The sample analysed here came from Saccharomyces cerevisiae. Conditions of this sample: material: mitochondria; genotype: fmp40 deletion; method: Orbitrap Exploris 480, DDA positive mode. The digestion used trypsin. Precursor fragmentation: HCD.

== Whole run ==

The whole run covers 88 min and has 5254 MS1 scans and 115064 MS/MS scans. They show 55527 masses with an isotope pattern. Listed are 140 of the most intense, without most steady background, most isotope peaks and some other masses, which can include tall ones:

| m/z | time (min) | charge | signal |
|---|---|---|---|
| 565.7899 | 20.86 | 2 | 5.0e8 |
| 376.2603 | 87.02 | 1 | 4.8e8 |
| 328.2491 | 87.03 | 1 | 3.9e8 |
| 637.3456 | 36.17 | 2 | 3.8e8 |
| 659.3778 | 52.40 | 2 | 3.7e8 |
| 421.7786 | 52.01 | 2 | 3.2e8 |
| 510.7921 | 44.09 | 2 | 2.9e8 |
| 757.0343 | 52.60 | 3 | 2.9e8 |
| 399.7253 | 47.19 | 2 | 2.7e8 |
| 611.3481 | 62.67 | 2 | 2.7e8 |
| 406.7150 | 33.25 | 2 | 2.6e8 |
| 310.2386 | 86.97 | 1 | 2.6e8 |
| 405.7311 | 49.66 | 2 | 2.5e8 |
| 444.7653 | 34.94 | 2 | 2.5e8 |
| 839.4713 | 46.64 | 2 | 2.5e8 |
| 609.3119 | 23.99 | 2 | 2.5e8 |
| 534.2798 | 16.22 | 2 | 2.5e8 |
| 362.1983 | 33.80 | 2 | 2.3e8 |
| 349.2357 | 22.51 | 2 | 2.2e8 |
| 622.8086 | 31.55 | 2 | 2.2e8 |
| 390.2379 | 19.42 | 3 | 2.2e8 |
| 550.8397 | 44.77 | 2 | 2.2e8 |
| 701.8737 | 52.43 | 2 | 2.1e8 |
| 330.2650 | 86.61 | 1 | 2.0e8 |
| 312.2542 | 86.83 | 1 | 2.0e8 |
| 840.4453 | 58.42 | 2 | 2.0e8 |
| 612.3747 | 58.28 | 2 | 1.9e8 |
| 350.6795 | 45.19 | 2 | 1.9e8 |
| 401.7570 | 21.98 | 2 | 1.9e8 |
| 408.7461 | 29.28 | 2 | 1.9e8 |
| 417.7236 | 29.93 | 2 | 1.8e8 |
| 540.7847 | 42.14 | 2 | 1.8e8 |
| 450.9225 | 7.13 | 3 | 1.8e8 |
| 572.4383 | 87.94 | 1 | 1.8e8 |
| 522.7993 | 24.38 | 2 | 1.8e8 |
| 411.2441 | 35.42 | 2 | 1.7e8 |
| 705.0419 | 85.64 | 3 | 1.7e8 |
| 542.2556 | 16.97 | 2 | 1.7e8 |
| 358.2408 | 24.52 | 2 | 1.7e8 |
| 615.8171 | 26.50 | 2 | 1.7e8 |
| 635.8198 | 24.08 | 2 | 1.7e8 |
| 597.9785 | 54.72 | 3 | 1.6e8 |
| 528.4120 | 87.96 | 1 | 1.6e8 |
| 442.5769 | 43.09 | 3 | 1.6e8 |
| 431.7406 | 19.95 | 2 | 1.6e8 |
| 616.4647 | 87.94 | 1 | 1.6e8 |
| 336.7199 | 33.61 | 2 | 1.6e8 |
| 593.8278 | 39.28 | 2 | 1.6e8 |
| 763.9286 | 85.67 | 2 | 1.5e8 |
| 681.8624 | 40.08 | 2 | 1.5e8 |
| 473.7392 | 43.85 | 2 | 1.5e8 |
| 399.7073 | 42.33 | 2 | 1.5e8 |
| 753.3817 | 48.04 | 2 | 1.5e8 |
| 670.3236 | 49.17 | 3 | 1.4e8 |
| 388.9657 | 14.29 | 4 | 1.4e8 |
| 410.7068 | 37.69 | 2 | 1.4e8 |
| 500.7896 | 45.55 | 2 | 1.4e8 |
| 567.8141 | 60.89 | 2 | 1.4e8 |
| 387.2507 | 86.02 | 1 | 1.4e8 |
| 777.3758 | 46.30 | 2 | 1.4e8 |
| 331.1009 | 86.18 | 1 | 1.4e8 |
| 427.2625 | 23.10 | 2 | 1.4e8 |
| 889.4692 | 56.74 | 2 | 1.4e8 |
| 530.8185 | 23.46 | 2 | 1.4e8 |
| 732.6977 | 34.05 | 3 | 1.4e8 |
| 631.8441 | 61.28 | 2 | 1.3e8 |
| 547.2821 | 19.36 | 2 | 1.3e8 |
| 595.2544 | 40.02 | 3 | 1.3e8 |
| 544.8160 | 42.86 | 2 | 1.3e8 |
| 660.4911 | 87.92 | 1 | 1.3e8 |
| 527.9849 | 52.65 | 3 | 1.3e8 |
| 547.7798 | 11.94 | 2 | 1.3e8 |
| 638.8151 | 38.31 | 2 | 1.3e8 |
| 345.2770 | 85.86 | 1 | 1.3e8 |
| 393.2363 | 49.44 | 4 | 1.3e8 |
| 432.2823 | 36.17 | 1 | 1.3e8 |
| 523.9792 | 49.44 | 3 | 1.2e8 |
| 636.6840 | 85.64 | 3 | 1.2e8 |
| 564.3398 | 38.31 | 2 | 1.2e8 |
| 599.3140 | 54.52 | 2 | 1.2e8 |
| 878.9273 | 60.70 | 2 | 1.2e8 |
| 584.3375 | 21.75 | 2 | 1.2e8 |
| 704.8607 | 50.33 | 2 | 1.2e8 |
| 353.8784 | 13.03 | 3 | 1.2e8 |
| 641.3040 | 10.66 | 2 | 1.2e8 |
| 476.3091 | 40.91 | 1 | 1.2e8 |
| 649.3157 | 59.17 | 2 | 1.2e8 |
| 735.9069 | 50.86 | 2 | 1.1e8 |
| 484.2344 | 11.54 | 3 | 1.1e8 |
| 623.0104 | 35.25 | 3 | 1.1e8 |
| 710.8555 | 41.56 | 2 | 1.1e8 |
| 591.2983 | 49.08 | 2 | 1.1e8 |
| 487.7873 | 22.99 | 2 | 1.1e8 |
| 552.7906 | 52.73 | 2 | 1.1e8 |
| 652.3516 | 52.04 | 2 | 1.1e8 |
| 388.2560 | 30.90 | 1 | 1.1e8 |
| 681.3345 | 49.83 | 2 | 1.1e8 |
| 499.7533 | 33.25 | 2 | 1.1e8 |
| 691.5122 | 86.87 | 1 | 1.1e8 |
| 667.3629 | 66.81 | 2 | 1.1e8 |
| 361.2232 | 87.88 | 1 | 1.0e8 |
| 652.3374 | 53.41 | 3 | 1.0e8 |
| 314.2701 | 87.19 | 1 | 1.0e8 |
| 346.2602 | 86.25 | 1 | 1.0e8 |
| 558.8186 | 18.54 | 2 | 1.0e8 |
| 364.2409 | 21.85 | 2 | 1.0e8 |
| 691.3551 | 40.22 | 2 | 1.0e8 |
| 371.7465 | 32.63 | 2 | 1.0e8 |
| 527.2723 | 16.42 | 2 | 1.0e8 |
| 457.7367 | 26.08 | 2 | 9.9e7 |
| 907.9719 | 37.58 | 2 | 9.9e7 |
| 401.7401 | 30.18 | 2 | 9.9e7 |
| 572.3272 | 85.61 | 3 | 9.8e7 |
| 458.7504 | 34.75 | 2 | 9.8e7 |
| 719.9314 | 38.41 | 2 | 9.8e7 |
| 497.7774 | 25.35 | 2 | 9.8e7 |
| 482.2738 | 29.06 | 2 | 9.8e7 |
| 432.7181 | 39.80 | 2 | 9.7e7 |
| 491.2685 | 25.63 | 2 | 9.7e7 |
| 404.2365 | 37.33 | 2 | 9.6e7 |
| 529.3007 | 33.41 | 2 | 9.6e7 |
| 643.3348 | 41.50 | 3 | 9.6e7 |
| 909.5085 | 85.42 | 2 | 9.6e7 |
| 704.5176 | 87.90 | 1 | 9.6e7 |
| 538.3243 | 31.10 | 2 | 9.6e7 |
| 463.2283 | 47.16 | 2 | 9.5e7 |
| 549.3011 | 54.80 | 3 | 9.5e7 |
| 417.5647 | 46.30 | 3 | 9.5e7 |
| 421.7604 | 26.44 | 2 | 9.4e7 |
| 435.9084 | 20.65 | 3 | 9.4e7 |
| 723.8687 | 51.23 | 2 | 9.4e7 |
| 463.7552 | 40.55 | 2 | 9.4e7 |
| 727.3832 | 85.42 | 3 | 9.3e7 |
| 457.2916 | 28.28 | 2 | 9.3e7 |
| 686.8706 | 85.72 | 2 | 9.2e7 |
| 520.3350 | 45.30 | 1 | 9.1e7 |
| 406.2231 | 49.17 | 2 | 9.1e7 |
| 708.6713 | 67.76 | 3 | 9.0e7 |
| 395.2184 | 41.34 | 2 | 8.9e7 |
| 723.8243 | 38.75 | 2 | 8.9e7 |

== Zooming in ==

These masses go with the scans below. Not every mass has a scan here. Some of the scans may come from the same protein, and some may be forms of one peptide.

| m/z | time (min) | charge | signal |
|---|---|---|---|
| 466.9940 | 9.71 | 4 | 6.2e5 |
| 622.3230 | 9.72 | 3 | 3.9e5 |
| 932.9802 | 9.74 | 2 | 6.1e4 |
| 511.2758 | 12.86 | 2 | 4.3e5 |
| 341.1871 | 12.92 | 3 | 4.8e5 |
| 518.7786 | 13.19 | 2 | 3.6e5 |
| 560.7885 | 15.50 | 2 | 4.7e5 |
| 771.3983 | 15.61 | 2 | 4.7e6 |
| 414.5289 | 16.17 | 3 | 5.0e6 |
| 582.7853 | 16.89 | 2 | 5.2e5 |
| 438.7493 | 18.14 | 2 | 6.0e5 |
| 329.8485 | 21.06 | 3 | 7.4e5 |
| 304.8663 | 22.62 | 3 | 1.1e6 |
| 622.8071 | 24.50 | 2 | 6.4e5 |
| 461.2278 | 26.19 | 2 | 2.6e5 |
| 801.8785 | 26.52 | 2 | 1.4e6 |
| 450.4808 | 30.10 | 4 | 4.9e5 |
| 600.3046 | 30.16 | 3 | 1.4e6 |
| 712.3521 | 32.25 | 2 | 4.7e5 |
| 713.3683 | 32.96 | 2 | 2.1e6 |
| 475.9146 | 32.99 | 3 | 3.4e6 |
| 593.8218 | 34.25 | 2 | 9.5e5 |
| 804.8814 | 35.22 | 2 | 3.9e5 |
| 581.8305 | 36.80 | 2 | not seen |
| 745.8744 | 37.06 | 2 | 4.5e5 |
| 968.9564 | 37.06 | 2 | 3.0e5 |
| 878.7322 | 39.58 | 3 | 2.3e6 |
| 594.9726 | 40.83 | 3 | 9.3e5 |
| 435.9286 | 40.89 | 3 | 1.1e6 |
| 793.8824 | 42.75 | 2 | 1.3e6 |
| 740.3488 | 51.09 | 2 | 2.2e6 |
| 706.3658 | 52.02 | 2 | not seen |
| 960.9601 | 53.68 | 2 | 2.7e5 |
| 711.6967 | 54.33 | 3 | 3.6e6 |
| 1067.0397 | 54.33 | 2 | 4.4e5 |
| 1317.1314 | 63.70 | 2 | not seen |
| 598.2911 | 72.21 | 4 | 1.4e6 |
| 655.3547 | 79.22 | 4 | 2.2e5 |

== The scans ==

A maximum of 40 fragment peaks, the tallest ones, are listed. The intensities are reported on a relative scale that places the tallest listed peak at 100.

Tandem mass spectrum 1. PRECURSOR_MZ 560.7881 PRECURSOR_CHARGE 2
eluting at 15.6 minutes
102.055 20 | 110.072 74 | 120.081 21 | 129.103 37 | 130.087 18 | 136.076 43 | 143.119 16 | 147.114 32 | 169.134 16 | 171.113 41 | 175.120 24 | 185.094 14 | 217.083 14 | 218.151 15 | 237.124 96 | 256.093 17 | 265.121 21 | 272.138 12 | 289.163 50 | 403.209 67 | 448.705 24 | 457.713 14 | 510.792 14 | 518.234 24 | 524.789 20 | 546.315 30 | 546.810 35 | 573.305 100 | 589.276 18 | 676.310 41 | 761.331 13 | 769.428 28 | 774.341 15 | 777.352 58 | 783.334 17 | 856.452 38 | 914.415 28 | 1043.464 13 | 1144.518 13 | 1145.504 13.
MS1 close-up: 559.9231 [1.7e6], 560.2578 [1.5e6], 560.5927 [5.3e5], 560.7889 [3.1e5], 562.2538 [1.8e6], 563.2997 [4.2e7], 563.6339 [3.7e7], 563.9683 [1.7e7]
Peptide call: TYSPVPNTGGK (90%)
Protein: Peptidyl-tRNA hydrolase (PTH1, P38876)
Fragment matches: 147.11 = y1, 573.31 = y6, 769.43 = y8, 265.12 = b2, 129.10 = y1-H2O, 130.09 = y1-NH3, 237.12 = a2, 136.08 = imm. Y

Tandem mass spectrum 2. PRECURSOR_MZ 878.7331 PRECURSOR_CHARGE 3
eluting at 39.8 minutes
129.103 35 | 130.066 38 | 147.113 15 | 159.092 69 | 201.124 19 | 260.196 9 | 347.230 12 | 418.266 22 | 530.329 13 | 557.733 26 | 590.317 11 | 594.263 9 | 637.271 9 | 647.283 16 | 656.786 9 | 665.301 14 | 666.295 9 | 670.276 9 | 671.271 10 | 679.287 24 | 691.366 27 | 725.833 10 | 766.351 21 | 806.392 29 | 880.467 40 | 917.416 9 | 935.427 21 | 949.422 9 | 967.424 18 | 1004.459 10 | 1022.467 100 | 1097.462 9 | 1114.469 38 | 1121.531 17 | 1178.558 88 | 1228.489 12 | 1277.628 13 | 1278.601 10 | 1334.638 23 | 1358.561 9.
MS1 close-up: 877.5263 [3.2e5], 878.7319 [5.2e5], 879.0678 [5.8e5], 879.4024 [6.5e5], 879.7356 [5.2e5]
Peptide call: DINNHATSNM(ox)WGVGVSEDTGDASIK (99%)
Protein: 2-isopropylmalate synthase 2, mitochondrial (LEU9, Q12166)
Fragment matches: 147.11 = y1, 260.20 = y2, 347.23 = y3, 418.27 = y4, 590.32 = y6, 691.37 = y7, 806.39 = y8, 935.43 = y9, 1022.47 = y10, 1121.53 = y11, 1178.56 = y12, 1277.63 = y13, 1334.64 = y14, 594.26 = b5, 665.30 = b6, 766.35 = b7, 967.42 = b9, 1114.47 = b10, 557.73 = b10++, 679.29 = b12++, 129.10 = y1-H2O, 917.42 = y9-H2O, 1004.46 = y10-H2O, 647.28 = b6-H2O, 949.42 = b9-H2O, 670.28 = b12-H2O++, 201.12 = a2, 159.09 = imm. W

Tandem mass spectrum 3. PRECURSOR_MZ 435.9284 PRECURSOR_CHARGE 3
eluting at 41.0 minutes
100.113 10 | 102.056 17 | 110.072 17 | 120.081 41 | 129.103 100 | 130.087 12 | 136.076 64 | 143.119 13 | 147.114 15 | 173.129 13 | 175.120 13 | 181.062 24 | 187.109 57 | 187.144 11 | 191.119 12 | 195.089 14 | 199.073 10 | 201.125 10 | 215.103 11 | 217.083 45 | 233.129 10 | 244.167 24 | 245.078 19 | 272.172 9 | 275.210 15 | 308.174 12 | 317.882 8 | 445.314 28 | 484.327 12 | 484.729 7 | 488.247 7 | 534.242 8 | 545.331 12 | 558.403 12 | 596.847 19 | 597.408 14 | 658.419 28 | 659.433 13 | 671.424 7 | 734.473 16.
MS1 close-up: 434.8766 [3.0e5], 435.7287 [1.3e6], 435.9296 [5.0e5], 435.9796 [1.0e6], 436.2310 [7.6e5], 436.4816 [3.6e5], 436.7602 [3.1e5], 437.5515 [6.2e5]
Peptide call: ISGSNLHLLVPR (99%)
Protein: MIOREX complex component 6 (MRX6, P48564)
Fragment matches: 175.12 = y1, 272.17 = y2, 484.33 = y4, 597.41 = y5, 734.47 = y6, 596.85 = y11++, 201.13 = b2, 173.13 = a2, 110.07 = imm. H

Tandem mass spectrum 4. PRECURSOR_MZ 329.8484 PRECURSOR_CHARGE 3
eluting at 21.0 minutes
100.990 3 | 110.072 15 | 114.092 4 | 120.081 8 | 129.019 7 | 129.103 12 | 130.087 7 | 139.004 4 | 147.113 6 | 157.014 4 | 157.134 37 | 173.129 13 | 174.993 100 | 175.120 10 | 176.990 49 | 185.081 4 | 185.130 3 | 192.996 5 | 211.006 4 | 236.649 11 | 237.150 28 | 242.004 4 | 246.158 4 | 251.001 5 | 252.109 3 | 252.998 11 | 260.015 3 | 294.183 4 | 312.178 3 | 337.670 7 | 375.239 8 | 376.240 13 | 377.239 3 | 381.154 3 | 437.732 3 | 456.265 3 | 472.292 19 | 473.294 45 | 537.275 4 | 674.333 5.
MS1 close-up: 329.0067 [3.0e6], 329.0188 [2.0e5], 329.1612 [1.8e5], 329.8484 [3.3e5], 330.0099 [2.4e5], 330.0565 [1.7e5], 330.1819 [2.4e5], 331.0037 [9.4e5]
Peptide call: LSIHNEFK (90%)
Protein: MIOREX complex component 6 (MRX6, P48564)
Fragment matches: 147.11 = y1, 294.18 = y2, 537.28 = y4, 674.33 = y5, 337.67 = y5++, 437.73 = y7++, 129.10 = y1-H2O, 130.09 = y1-NH3, 173.13 = a2, 110.07 = imm. H, 120.08 = imm. F

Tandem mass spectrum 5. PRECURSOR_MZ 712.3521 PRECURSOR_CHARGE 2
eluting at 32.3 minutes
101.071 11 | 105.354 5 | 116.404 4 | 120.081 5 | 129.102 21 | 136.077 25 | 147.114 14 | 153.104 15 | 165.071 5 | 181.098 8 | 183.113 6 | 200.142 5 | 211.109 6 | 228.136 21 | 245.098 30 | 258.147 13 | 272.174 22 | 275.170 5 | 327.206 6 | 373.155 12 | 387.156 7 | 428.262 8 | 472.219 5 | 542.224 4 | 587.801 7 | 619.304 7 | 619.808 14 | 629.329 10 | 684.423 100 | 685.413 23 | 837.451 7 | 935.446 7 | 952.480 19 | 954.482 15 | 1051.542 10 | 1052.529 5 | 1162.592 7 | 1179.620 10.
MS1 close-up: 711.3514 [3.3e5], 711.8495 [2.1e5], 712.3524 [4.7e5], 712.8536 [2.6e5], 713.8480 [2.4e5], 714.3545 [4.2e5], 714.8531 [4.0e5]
Peptide call: PM(ox)QVDFSNTLQK (99%)
Protein: 2-isopropylmalate synthase 2, mitochondrial (LEU9, Q12166)
Fragment matches: 147.11 = y1, 275.17 = y2, 837.45 = y7, 952.48 = y8, 1051.54 = y9, 1179.62 = y10, 245.10 = b2, 373.16 = b3, 472.22 = b4, 129.10 = y1-H2O, 258.15 = y2-NH3, 935.45 = y8-NH3, 1162.59 = y10-NH3, 181.10 = b2-CH4SO, 101.07 = imm. Q, 120.08 = imm. F

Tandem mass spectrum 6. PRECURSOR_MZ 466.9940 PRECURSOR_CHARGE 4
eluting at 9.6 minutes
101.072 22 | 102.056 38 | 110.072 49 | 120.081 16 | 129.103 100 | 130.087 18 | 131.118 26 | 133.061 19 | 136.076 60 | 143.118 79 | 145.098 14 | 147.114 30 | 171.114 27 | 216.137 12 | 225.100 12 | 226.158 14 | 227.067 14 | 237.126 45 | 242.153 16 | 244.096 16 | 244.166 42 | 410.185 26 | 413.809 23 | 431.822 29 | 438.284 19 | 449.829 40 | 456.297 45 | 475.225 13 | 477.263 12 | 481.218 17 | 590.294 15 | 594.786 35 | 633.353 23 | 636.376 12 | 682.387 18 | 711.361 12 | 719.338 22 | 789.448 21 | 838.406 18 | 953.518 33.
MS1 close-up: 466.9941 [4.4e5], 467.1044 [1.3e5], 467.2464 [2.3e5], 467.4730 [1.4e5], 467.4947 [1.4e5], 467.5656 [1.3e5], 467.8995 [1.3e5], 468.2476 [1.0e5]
Peptide call: LQDQDPSKPGYYTKPK (90%)
Protein: Genetic interactor of prohibitins 3, mitochondrial (GEP3, Q08622)
Fragment matches: 147.11 = y1, 244.17 = y2, 636.38 = y5, 953.52 = y8, 477.26 = y8++, 633.35 = y11++, 242.15 = b2, 129.10 = y1-H2O, 130.09 = y1-NH3, 226.16 = y2-H2O, 101.07 = imm. Q, 136.08 = imm. Y

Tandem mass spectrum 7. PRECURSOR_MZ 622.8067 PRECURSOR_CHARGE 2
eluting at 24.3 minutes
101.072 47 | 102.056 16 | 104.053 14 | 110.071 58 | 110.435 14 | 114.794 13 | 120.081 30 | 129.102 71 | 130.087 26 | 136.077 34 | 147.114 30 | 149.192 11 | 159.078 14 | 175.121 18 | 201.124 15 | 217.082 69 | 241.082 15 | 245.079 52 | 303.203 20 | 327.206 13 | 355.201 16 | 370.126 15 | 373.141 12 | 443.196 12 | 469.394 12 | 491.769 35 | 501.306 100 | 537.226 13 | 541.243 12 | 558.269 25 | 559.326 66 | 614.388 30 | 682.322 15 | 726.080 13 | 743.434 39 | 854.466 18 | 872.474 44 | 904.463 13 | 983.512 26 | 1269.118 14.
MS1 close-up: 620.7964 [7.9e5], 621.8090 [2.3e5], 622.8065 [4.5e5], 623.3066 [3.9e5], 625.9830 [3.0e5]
Peptide call: DEQEELPTGVK (99%)
Protein: Protein SOV1, mitochondrial (SOV1, Q04748)
Fragment matches: 147.11 = y1, 303.20 = y3, 501.31 = y5, 614.39 = y6, 743.43 = y7, 872.47 = y8, 245.08 = b2, 373.14 = b3, 129.10 = y1-H2O, 130.09 = y1-NH3, 854.47 = y8-H2O, 983.51 = y9-NH3, 491.77 = y9-H2O++, 217.08 = a2, 159.08 = TG internal, 355.20 = PTGV internal, 101.07 = imm. Q, 102.06 = imm. E

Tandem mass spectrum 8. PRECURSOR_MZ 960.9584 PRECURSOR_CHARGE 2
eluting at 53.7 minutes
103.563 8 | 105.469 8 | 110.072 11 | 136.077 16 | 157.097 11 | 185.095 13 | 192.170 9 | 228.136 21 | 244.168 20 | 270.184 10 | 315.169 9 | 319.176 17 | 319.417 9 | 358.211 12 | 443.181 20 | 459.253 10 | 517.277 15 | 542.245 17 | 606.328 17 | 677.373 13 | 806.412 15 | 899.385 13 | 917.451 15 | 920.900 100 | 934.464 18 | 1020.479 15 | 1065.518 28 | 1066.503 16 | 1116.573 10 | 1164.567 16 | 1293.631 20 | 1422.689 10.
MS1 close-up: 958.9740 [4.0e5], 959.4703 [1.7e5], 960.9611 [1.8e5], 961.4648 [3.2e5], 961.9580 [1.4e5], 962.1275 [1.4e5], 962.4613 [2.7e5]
Peptide call: INSPSEEVMQEAFTNPK (99%)
Protein: Genetic interactor of prohibitins 3, mitochondrial (GEP3, Q08622)
Fragment matches: 244.17 = y2, 358.21 = y3, 459.25 = y4, 606.33 = y5, 677.37 = y6, 806.41 = y7, 934.46 = y8, 1065.52 = y9, 1164.57 = y10, 1293.63 = y11, 1422.69 = y12, 228.14 = b2, 315.17 = b3, 917.45 = y8-NH3, 443.18 = PSEE internal

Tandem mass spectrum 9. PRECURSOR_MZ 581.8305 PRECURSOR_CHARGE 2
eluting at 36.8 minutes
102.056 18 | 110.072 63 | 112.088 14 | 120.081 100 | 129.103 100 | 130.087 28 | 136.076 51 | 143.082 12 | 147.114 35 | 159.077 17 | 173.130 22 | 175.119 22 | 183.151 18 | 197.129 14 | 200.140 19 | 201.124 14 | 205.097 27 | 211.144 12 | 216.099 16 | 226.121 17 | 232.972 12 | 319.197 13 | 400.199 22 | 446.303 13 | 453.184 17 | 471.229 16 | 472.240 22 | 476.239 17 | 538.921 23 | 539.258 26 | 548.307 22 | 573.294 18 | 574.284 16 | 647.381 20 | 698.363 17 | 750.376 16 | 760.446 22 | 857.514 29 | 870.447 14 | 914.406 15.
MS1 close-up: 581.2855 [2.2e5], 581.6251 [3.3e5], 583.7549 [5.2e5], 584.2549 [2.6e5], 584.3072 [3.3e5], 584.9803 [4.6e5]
Peptide call: TGFIPVSIGGSK (90%)
Protein: Phosphomevalonate kinase (ERG8, A6ZMT2)
Fragment matches: 147.11 = y1, 548.31 = y6, 647.38 = y7, 857.51 = y9, 159.08 = b2, 129.10 = y1-H2O, 130.09 = y1-NH3, 120.08 = imm. F

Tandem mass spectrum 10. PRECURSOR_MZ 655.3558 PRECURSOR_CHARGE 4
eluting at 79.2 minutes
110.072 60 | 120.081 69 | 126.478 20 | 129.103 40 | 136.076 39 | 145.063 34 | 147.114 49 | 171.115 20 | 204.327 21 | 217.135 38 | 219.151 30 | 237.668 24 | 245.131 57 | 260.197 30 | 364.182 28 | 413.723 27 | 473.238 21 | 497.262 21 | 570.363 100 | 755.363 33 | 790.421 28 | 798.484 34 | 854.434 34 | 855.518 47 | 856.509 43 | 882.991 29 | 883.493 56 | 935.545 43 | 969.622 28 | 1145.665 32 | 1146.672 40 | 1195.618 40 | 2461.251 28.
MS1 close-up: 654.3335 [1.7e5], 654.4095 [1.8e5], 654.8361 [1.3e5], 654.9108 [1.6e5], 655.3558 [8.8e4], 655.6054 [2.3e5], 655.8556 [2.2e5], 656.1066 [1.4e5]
Peptide call: GSNVM(ox)HIVPFVEFPLHLDPNVLK (90%)
Protein: Genetic interactor of prohibitins 3, mitochondrial (GEP3, Q08622)
Fragment matches: 147.11 = y1, 260.20 = y2, 570.36 = y5, 798.48 = y7, 935.55 = y8, 1145.67 = y10, 882.99 = y15++, 145.06 = b2, 755.36 = b7, 854.43 = b8, 129.10 = y1-H2O, 217.14 = PF-CO internal, 245.13 = PF internal, 497.26 = VM(ox)HI internal, 110.07 = imm. H, 120.08 = imm. F, 883.49 = y15++ iso1, 1146.67 = y10 iso1

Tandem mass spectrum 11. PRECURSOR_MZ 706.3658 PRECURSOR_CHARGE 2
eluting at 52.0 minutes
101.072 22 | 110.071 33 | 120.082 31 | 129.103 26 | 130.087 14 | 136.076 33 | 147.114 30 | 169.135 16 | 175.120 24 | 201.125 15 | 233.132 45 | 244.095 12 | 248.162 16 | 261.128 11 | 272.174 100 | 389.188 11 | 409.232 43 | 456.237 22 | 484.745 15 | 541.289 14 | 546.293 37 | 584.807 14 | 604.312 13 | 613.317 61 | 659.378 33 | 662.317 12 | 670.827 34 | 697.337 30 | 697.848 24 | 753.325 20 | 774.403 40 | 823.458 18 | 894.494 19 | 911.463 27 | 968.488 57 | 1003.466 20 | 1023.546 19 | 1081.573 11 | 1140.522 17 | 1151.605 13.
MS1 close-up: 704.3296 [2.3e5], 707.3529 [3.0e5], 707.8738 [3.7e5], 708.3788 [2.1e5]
Peptide call: M(ox)LQEAFESVITK (99%)
Protein: Protein SOV1, mitochondrial (SOV1, Q04748)
Fragment matches: 147.11 = y1, 248.16 = y2, 823.46 = y7, 894.49 = y8, 1023.55 = y9, 1151.61 = y10, 261.13 = b2, 389.19 = b3, 129.10 = y1-H2O, 130.09 = y1-NH3, 659.38 = y6-NH3, 233.13 = a2, 697.85 = parent-NH3++, 101.07 = imm. Q, 120.08 = imm. F

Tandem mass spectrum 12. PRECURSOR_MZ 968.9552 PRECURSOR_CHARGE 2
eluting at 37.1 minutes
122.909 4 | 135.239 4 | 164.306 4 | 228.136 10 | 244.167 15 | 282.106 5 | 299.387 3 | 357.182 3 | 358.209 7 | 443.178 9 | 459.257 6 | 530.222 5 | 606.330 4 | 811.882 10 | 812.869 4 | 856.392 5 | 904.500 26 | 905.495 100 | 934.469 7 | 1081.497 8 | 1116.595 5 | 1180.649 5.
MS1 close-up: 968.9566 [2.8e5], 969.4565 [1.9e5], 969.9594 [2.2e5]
Relative to scan 8, the neutral mass is about 15.99 Da heavier. Recurring here: scan 8's b2, y2, y3, y4, y5 and y8. Moved by the same mass: scan 8's y9 to 1081.50.
Peptide call: INSPSEEVM(ox)QEAFTNPK (99%)
Protein: Genetic interactor of prohibitins 3, mitochondrial (GEP3, Q08622)
Fragment matches: 244.17 = y2, 358.21 = y3, 459.26 = y4, 606.33 = y5, 934.47 = y8, 1081.50 = y9, 811.88 = y14++, 228.14 = b2, 856.39 = b8, 443.18 = PSEE internal

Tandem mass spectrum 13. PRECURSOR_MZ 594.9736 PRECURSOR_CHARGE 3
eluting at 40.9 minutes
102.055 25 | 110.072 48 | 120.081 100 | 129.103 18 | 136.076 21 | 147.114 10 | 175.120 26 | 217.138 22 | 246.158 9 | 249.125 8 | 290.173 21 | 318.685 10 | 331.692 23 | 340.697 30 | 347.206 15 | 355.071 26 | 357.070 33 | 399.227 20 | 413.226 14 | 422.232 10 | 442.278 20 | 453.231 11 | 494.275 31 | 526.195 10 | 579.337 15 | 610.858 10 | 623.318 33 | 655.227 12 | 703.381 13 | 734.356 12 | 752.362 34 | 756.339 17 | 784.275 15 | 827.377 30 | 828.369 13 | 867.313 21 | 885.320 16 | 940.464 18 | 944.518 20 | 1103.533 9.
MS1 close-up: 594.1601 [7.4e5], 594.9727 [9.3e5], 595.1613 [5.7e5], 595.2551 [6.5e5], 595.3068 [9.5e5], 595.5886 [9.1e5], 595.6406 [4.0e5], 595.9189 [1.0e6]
Peptide call: RATIHTYLATSDMFR (99%)
Protein: 2-isopropylmalate synthase 2, mitochondrial (LEU9, Q12166)
Fragment matches: 175.12 = y1, 453.23 = y3, 756.34 = y6, 827.38 = y7, 940.46 = y8, 1103.53 = y9, 442.28 = b4, 579.34 = b5, 290.17 = b5++, 340.70 = b6++, 422.23 = b7++, 331.69 = b6-H2O++, 413.23 = b7-H2O++, 110.07 = imm. H, 120.08 = imm. F, 136.08 = imm. Y

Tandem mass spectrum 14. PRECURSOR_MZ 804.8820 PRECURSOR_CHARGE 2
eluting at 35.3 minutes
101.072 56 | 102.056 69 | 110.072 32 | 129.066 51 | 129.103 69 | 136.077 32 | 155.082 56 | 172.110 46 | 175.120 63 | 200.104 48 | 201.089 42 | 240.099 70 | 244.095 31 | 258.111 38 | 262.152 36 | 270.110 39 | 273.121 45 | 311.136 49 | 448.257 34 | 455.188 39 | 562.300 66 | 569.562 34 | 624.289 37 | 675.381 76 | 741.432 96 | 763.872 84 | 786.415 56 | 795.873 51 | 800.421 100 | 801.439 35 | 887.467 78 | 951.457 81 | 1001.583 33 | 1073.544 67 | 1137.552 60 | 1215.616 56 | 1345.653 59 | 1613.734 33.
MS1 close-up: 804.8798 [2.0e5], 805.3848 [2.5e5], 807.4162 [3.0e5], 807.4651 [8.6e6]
Peptide call: QASGQWM(ox)ELNSVSR (99%)
Protein: Protein SOV1, mitochondrial (SOV1, Q04748)
Fragment matches: 175.12 = y1, 262.15 = y2, 448.26 = y4, 562.30 = y5, 675.38 = y6, 951.46 = y8, 1137.55 = y9, 200.10 = b2, 786.42 = y7-H2O, 887.47 = y8-CH4SO, 1073.54 = y9-CH4SO, 624.29 = y10-H2O++, 1345.65 = y12-CH4SO, 270.11 = b3-NH3, 455.19 = b5-NH3, 101.07 = a1, 172.11 = a2, 795.87 = parent-H2O++, 273.12 = SGQ internal, 102.06 = imm. E

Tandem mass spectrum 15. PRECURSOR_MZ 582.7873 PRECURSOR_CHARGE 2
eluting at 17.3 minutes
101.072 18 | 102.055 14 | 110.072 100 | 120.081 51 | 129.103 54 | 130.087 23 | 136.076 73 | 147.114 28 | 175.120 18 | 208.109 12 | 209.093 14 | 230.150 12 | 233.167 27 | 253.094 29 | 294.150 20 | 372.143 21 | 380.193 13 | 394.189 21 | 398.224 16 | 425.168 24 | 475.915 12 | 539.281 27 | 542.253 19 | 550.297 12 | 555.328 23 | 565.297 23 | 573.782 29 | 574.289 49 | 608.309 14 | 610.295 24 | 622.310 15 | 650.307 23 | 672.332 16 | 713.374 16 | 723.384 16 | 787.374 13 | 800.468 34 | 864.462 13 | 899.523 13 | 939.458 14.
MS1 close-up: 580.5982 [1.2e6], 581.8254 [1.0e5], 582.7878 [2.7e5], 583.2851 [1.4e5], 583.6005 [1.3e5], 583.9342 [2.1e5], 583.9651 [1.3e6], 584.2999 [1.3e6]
Peptide call: QPTDLAYNSR (90%)
Protein: MIOREX complex component 6 (MRX6, P48564)
Fragment matches: 175.12 = y1, 610.30 = y5, 723.38 = y6, 939.46 = y8, 208.11 = b2-H2O, 209.09 = b2-NH3, 425.17 = b4-NH3, 608.31 = b6-H2O, 101.07 = a1, 573.78 = parent-H2O++, 136.08 = imm. Y

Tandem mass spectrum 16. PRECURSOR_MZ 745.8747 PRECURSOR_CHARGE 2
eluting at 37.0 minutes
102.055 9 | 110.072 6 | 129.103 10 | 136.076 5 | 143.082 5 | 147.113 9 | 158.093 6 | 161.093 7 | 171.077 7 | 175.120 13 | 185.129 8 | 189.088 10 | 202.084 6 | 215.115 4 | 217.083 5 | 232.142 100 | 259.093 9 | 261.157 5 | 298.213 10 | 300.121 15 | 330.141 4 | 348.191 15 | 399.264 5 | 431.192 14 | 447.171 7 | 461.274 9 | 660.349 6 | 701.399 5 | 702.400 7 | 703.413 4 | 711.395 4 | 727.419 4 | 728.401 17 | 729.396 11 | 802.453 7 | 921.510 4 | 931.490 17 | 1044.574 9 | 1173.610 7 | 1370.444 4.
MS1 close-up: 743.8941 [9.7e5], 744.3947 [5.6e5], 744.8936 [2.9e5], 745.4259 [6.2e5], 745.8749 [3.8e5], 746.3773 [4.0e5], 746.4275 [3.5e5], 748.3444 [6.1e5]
Peptide call: TSEEIENNLLSNK (99%)
Protein: Protein SOV1, mitochondrial (SOV1, Q04748)
Fragment matches: 147.11 = y1, 261.16 = y2, 348.19 = y3, 461.27 = y4, 802.45 = y7, 931.49 = y8, 1044.57 = y9, 1173.61 = y10, 189.09 = b2, 447.17 = b4, 129.10 = y1-H2O, 171.08 = b2-H2O, 300.12 = b3-H2O, 161.09 = a2, 102.06 = imm. E

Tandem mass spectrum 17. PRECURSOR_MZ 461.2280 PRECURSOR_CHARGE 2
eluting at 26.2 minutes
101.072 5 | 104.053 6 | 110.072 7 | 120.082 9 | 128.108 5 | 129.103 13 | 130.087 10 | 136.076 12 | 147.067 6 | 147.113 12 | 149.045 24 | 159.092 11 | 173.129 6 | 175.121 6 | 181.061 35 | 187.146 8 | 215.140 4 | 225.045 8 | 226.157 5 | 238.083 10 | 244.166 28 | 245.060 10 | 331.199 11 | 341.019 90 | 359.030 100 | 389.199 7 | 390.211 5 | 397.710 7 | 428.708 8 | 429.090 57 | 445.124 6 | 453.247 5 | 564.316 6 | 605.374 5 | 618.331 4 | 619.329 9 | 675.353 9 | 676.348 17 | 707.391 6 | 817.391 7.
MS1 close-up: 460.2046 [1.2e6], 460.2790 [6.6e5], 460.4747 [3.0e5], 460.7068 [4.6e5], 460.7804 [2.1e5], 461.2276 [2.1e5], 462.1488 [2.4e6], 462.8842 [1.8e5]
Peptide call: NDQELFR (90%)
Protein: MIOREX complex component 6 (MRX6, P48564)
Fragment matches: 175.12 = y1, 564.32 = y4, 675.35 = y5-NH3, 101.07 = imm. Q, 120.08 = imm. F

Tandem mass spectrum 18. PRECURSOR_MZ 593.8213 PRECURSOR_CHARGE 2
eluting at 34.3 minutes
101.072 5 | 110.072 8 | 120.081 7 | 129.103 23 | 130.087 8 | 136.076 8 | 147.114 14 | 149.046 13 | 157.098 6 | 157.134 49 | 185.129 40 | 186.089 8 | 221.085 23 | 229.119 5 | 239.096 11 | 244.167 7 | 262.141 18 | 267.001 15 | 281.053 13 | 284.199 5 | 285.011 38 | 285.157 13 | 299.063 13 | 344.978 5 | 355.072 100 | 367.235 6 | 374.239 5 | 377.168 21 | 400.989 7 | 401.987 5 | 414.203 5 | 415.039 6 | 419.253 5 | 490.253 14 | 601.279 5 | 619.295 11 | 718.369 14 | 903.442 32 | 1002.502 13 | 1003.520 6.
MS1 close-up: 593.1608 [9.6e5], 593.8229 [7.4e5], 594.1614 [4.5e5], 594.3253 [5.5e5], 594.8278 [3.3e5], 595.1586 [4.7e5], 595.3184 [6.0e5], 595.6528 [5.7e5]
Peptide call: ALVGQVEIN(deam)DK (99%)
Protein: 2-isopropylmalate synthase 2, mitochondrial (LEU9, Q12166)
Fragment matches: 147.11 = y1, 262.14 = y2, 377.17 = y3, 490.25 = y4, 619.30 = y5, 718.37 = y6, 903.44 = y8, 1002.50 = y9, 185.13 = b2, 284.20 = b3, 129.10 = y1-H2O, 130.09 = y1-NH3, 601.28 = y5-H2O, 157.13 = a2, 285.16 = VGQ internal, 414.20 = GQVE internal, 101.07 = imm. Q

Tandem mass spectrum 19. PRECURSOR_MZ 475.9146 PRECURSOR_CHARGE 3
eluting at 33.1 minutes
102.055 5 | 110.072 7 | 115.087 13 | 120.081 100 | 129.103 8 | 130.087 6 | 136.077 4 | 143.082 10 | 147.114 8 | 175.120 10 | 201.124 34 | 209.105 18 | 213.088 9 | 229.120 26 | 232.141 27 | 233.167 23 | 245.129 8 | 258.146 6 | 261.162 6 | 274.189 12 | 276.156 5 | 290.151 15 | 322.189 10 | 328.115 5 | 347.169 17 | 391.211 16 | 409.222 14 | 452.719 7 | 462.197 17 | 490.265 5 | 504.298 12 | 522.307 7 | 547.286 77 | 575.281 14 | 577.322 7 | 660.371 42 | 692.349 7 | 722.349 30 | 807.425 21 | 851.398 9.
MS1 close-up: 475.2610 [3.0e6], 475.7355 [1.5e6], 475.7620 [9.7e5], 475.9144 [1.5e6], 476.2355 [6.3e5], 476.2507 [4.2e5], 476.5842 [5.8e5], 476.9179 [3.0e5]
Peptide call: AHISLPDDTSLEK (99%)
Protein: Putative mitochondrial cysteine synthase (MCY1, P53206)
Fragment matches: 147.11 = y1, 276.16 = y2, 577.32 = y5, 692.35 = y6, 452.72 = y8++, 209.11 = b2, 322.19 = b3, 409.22 = b4, 522.31 = b5, 129.10 = y1-H2O, 130.09 = y1-NH3, 258.15 = y2-H2O, 391.21 = b4-H2O, 504.30 = b5-H2O, 102.06 = imm. E, 110.07 = imm. H

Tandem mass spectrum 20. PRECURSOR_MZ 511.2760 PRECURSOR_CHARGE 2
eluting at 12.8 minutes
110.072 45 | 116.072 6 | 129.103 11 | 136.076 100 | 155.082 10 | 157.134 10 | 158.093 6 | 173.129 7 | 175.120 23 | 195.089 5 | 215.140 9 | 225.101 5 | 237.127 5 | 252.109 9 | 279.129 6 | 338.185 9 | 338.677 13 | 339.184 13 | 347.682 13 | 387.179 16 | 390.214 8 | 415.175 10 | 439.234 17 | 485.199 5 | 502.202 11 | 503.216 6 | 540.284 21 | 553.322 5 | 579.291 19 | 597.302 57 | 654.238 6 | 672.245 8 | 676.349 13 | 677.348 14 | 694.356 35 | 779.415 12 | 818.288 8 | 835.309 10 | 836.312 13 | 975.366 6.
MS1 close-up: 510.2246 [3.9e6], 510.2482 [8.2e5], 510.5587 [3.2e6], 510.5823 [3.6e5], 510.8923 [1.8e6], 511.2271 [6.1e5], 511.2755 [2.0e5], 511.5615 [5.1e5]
Peptide call: ELPEHLQR (90%)
Protein: Maintenance of mitochondrial morphology protein 1 (MMM1, P41800)
Fragment matches: 175.12 = y1, 553.32 = y4, 779.42 = y6, 390.21 = y6++, 158.09 = y1-NH3, 215.14 = a2, 110.07 = imm. H

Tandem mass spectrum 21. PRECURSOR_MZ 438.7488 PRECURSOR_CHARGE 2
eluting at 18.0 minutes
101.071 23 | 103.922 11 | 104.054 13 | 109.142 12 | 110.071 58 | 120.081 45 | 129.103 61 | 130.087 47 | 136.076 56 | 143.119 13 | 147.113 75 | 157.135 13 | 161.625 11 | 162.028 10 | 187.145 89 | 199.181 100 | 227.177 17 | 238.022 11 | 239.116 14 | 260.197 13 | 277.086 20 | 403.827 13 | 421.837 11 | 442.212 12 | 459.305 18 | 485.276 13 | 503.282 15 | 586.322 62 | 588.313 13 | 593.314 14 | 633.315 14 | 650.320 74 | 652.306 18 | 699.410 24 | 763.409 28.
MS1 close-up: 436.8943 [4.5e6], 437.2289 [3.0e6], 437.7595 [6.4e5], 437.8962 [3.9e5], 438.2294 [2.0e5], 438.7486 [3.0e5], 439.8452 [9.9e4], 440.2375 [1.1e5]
Peptide call: LIM(ox)ENLK (98%)
Protein: Maintenance of mitochondrial morphology protein 1 (MMM1, P41800) (or a close relative)
Fragment matches: 147.11 = y1, 260.20 = y2, 503.28 = y4, 650.32 = y5, 763.41 = y6, 227.18 = b2, 129.10 = y1-H2O, 130.09 = y1-NH3, 485.28 = y4-H2O, 586.32 = y5-CH4SO, 699.41 = y6-CH4SO, 199.18 = a2, 104.05 = imm. M

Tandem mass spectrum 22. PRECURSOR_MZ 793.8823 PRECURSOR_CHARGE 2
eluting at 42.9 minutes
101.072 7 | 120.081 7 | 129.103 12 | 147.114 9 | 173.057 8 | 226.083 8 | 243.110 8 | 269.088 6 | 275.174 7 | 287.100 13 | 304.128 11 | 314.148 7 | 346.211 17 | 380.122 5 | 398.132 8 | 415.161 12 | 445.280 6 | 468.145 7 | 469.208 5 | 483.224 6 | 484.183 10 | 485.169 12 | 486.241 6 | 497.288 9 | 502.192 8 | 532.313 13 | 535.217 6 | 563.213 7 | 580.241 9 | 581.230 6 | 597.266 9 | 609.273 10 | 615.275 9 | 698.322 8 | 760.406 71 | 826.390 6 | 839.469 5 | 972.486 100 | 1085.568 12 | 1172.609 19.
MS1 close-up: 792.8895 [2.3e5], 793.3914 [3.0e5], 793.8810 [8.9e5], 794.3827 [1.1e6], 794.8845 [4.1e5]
Peptide call: DGNQSLPDPMSVAQK (99%)
Protein: 2-isopropylmalate synthase 2, mitochondrial (LEU9, Q12166)
Fragment matches: 147.11 = y1, 275.17 = y2, 346.21 = y3, 445.28 = y4, 532.31 = y5, 760.41 = y7, 972.49 = y9, 1085.57 = y10, 1172.61 = y11, 173.06 = b2, 287.10 = b3, 415.16 = b4, 502.19 = b5, 615.28 = b6, 129.10 = y1-H2O, 269.09 = b3-H2O, 398.13 = b4-NH3, 484.18 = b5-H2O, 485.17 = b5-NH3, 597.27 = b6-H2O, 243.11 = NQ internal, 486.24 = PMSVA internal, 101.07 = imm. Q

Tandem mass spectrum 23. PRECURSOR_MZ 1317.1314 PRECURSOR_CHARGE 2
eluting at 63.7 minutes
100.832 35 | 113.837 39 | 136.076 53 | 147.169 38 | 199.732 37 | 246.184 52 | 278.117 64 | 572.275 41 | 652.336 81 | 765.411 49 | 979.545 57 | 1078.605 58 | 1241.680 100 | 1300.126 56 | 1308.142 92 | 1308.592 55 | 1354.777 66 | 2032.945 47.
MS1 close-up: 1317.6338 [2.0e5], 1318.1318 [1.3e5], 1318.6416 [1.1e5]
Peptide call: ETYNYNNNEHIYVTLLNYEVK (90%)
Protein: 2-isopropylmalate synthase 2, mitochondrial (LEU9, Q12166)
Fragment matches: 246.18 = y2, 652.34 = y5, 765.41 = y6, 979.55 = y8, 1078.61 = y9, 1241.68 = y10, 1354.78 = y11, 1308.14 = parent-H2O++, 1308.59 = parent-NH3++, 278.12 = YN internal, 136.08 = imm. Y

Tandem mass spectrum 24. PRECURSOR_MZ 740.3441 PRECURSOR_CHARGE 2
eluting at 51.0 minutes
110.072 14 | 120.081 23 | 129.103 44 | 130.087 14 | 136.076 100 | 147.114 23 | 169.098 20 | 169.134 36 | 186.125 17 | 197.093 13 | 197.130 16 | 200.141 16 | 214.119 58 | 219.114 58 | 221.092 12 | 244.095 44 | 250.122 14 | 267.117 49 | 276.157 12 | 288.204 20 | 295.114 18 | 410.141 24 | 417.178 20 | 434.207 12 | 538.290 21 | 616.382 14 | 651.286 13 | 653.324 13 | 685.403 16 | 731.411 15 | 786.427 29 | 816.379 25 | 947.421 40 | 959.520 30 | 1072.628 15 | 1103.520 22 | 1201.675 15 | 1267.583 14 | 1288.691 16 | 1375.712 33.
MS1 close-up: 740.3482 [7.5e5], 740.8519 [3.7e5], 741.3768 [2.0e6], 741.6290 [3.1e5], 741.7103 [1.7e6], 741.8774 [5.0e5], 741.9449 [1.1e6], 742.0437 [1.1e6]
Peptide call: VNYGVMYDYVEK (90%)
Protein: Putative mitochondrial cysteine synthase (MCY1, P53206)
Fragment matches: 147.11 = y1, 276.16 = y2, 538.29 = y4, 653.32 = y5, 816.38 = y6, 947.42 = y7, 1103.52 = y9, 214.12 = b2, 434.21 = b4, 129.10 = y1-H2O, 130.09 = y1-NH3, 197.09 = b2-NH3, 417.18 = b4-NH3, 186.13 = a2, 410.14 = MYD internal, 136.08 = imm. Y

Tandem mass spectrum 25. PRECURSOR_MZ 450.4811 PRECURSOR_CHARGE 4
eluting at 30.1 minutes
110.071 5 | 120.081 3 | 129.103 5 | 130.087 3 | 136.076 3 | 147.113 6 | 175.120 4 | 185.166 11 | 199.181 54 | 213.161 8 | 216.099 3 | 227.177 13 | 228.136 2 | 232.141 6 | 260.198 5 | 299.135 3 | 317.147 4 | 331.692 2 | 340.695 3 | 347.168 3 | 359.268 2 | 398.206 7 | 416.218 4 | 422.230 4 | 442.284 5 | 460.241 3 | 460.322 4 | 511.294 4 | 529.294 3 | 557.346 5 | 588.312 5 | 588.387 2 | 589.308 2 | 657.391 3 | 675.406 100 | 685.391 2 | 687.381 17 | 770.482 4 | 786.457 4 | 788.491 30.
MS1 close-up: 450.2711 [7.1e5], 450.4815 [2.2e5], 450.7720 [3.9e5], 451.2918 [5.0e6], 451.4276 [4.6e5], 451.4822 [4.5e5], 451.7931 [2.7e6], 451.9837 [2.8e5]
Relative to scan 13, the neutral mass is about 16.00 Da heavier. Recurring here: scan 13's b4, b6++, b7++ and y1.
Peptide call: RATIHTYLATSDM(ox)FR (90%)
Protein: 2-isopropylmalate synthase 2, mitochondrial (LEU9, Q12166)
Fragment matches: 175.12 = y1, 442.28 = b4, 340.70 = b6++, 422.23 = b7++, 331.69 = b6-H2O++, 110.07 = imm. H, 120.08 = imm. F, 136.08 = imm. Y

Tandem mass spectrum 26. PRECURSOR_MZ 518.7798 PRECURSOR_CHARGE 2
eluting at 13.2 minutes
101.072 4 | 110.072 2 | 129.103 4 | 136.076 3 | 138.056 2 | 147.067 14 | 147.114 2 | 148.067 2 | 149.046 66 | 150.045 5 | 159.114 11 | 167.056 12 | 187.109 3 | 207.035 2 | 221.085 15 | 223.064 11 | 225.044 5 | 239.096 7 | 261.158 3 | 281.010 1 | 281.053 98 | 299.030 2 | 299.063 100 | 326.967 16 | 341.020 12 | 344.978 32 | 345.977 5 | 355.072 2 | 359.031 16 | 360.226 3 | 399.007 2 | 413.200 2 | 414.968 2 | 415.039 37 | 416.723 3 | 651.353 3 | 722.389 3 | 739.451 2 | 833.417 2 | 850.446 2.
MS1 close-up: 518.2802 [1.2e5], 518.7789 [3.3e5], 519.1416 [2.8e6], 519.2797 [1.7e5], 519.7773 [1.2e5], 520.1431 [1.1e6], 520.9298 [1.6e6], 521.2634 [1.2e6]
Peptide call: SVQAYQVGGK (90%)
Protein: Genetic interactor of prohibitins 3, mitochondrial (GEP3, Q08622)
Fragment matches: 147.11 = y1, 261.16 = y3, 360.23 = y4, 651.35 = y6, 722.39 = y7, 850.45 = y8, 187.11 = b2, 833.42 = b8, 129.10 = y1-H2O, 159.11 = a2, 101.07 = imm. Q, 136.08 = imm. Y

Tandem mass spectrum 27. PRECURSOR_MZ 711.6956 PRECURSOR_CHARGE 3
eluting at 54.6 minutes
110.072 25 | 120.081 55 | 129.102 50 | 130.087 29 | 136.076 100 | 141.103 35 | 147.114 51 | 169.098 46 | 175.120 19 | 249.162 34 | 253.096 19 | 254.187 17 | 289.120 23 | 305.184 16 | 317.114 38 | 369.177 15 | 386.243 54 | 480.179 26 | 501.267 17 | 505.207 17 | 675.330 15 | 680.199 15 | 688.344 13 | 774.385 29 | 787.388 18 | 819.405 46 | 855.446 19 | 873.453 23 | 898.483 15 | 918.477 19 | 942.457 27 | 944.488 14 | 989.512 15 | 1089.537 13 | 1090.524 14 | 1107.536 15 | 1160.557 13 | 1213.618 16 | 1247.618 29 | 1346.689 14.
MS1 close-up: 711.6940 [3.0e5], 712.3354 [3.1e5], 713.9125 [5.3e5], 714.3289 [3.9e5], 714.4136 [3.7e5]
Peptide call: APYGGELVVSAFSGSHQDAIK (90%)
Protein: 2-isopropylmalate synthase 2, mitochondrial (LEU9, Q12166)
Fragment matches: 147.11 = y1, 855.45 = y8, 942.46 = y9, 1089.54 = y10, 1160.56 = y11, 1247.62 = y12, 1346.69 = y13, 169.10 = b2, 688.34 = b7, 787.39 = b8, 129.10 = y1-H2O, 130.09 = y1-NH3, 141.10 = a2, 110.07 = imm. H, 120.08 = imm. F, 136.08 = imm. Y

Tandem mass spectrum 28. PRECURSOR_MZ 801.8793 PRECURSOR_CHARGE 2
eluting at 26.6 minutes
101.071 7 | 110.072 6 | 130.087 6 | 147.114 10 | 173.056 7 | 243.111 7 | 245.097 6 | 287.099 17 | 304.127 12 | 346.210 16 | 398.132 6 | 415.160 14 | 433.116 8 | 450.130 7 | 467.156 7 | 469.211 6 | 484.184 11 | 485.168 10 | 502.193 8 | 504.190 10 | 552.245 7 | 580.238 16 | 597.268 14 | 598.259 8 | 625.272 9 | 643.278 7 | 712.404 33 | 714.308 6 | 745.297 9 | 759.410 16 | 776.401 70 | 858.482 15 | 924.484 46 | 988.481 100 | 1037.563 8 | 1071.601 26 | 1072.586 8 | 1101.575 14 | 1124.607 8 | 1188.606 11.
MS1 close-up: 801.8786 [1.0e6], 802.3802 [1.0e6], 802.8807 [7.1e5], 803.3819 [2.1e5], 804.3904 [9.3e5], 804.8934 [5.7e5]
Compared with scan 22, this peptide measures about 15.99 Da heavier. The peaks in common include scan 22's b2, b3, b4, b5, y1 and y3. Moved by the same mass: scan 22's y7 to 776.40, y9 to 988.48, y10 to 1101.58, y11 to 1188.61.
Peptide call: DGNQSLPDPM(ox)SVAQK (99%)
Protein: 2-isopropylmalate synthase 2, mitochondrial (LEU9, Q12166)
Fragment matches: 147.11 = y1, 346.21 = y3, 776.40 = y7, 988.48 = y9, 1101.58 = y10, 1188.61 = y11, 173.06 = b2, 287.10 = b3, 415.16 = b4, 502.19 = b5, 130.09 = y1-NH3, 712.40 = y7-CH4SO, 924.48 = y9-CH4SO, 1037.56 = y10-CH4SO, 1124.61 = y11-CH4SO, 398.13 = b4-NH3, 484.18 = b5-H2O, 485.17 = b5-NH3, 597.27 = b6-H2O, 598.26 = b6-NH3, 243.11 = NQ internal, 245.10 = PM(ox) internal, 643.28 = PDPM(ox)SV internal, 101.07 = imm. Q

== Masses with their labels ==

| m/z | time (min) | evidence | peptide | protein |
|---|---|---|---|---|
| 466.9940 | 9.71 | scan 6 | LQDQDPSKPGYYTKPK | GEP3 |
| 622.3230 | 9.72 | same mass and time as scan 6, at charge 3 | LQDQDPSKPGYYTKPK | GEP3 |
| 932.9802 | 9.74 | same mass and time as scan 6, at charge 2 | LQDQDPSKPGYYTKPK | GEP3 |
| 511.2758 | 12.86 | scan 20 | ELPEHLQR | MMM1 |
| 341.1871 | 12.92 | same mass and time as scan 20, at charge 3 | ELPEHLQR | MMM1 |
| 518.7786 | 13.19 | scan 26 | SVQAYQVGGK | GEP3 |
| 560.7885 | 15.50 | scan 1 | TYSPVPNTGGK | PTH1 |
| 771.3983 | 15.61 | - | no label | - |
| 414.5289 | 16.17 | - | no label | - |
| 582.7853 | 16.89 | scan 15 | QPTDLAYNSR | MRX6 |
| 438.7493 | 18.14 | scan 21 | LIM(ox)ENLK | MMM1 (or a close relative) |
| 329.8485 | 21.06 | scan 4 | LSIHNEFK | MRX6 |
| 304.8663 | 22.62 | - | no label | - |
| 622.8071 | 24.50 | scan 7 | DEQEELPTGVK | SOV1 |
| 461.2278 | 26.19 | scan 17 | NDQELFR | MRX6 |
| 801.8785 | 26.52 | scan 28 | DGNQSLPDPM(ox)SVAQK | LEU9 |
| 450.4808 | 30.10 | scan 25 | RATIHTYLATSDM(ox)FR | LEU9 |
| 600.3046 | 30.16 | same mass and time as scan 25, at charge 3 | RATIHTYLATSDM(ox)FR | LEU9 |
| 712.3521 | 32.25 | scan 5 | PM(ox)QVDFSNTLQK | LEU9 |
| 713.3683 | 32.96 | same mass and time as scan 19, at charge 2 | AHISLPDDTSLEK | MCY1 |
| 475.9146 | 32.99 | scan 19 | AHISLPDDTSLEK | MCY1 |
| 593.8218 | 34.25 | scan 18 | ALVGQVEIN(deam)DK | LEU9 |
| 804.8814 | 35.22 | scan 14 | QASGQWM(ox)ELNSVSR | SOV1 |
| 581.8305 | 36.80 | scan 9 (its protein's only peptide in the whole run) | TGFIPVSIGGSK | ERG8 (rests on one peptide) |
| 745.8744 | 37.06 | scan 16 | TSEEIENNLLSNK | SOV1 |
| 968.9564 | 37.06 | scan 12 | INSPSEEVM(ox)QEAFTNPK | GEP3 |
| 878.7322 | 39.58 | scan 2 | DINNHATSNM(ox)WGVGVSEDTGDASIK | LEU9 |
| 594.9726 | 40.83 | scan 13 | RATIHTYLATSDMFR | LEU9 |
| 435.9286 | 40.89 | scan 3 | ISGSNLHLLVPR | MRX6 |
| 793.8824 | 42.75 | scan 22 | DGNQSLPDPMSVAQK | LEU9 |
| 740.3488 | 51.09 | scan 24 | VNYGVMYDYVEK | MCY1 |
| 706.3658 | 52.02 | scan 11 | M(ox)LQEAFESVITK | SOV1 |
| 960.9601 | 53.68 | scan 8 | INSPSEEVMQEAFTNPK | GEP3 |
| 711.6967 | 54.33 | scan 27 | APYGGELVVSAFSGSHQDAIK | LEU9 |
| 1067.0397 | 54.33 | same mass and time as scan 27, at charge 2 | APYGGELVVSAFSGSHQDAIK | LEU9 |
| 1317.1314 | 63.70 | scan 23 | ETYNYNNNEHIYVTLLNYEVK | LEU9 |
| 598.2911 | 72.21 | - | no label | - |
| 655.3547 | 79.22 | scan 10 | GSNVM(ox)HIVPFVEFPLHLDPNVLK | GEP3 |

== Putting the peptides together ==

- Scans 2, 5, 13, 18, 22, 23, 25, 27 and 28: 7 peptides of 2-isopropylmalate synthase 2, mitochondrial (LEU9, Q12166). These scans cover residues 69-83, 149-163, 353-373, 436-447, 467-487, 495-505 and 561-585 of its 604 residues.
- Scans 3, 4, 15 and 17: 4 peptides of MIOREX complex component 6 (MRX6, P48564). These scans cover residues 90-99, 102-113, 334-340 and 360-367 of its 524 residues.
- Scans 6, 8, 10, 12 and 26: 4 peptides of Genetic interactor of prohibitins 3, mitochondrial (GEP3, Q08622). These scans cover residues 31-46, 126-148, 250-266 and 285-294 of its 556 residues.
- Scans 7, 11, 14 and 16: 4 peptides of Protein SOV1, mitochondrial (SOV1, Q04748). These scans cover residues 59-71, 370-380, 474-485 and 521-534 of its 898 residues.
- Scans 19 and 24: 2 peptides of Putative mitochondrial cysteine synthase (MCY1, P53206). These scans cover residues 134-146 and 266-277 of its 393 residues.
- Scans 20 and 21: 2 peptides of Maintenance of mitochondrial morphology protein 1 (MMM1, P41800). These scans cover residues 24-38 of its 426 residues. 1 of the peptides could also come from a close relative.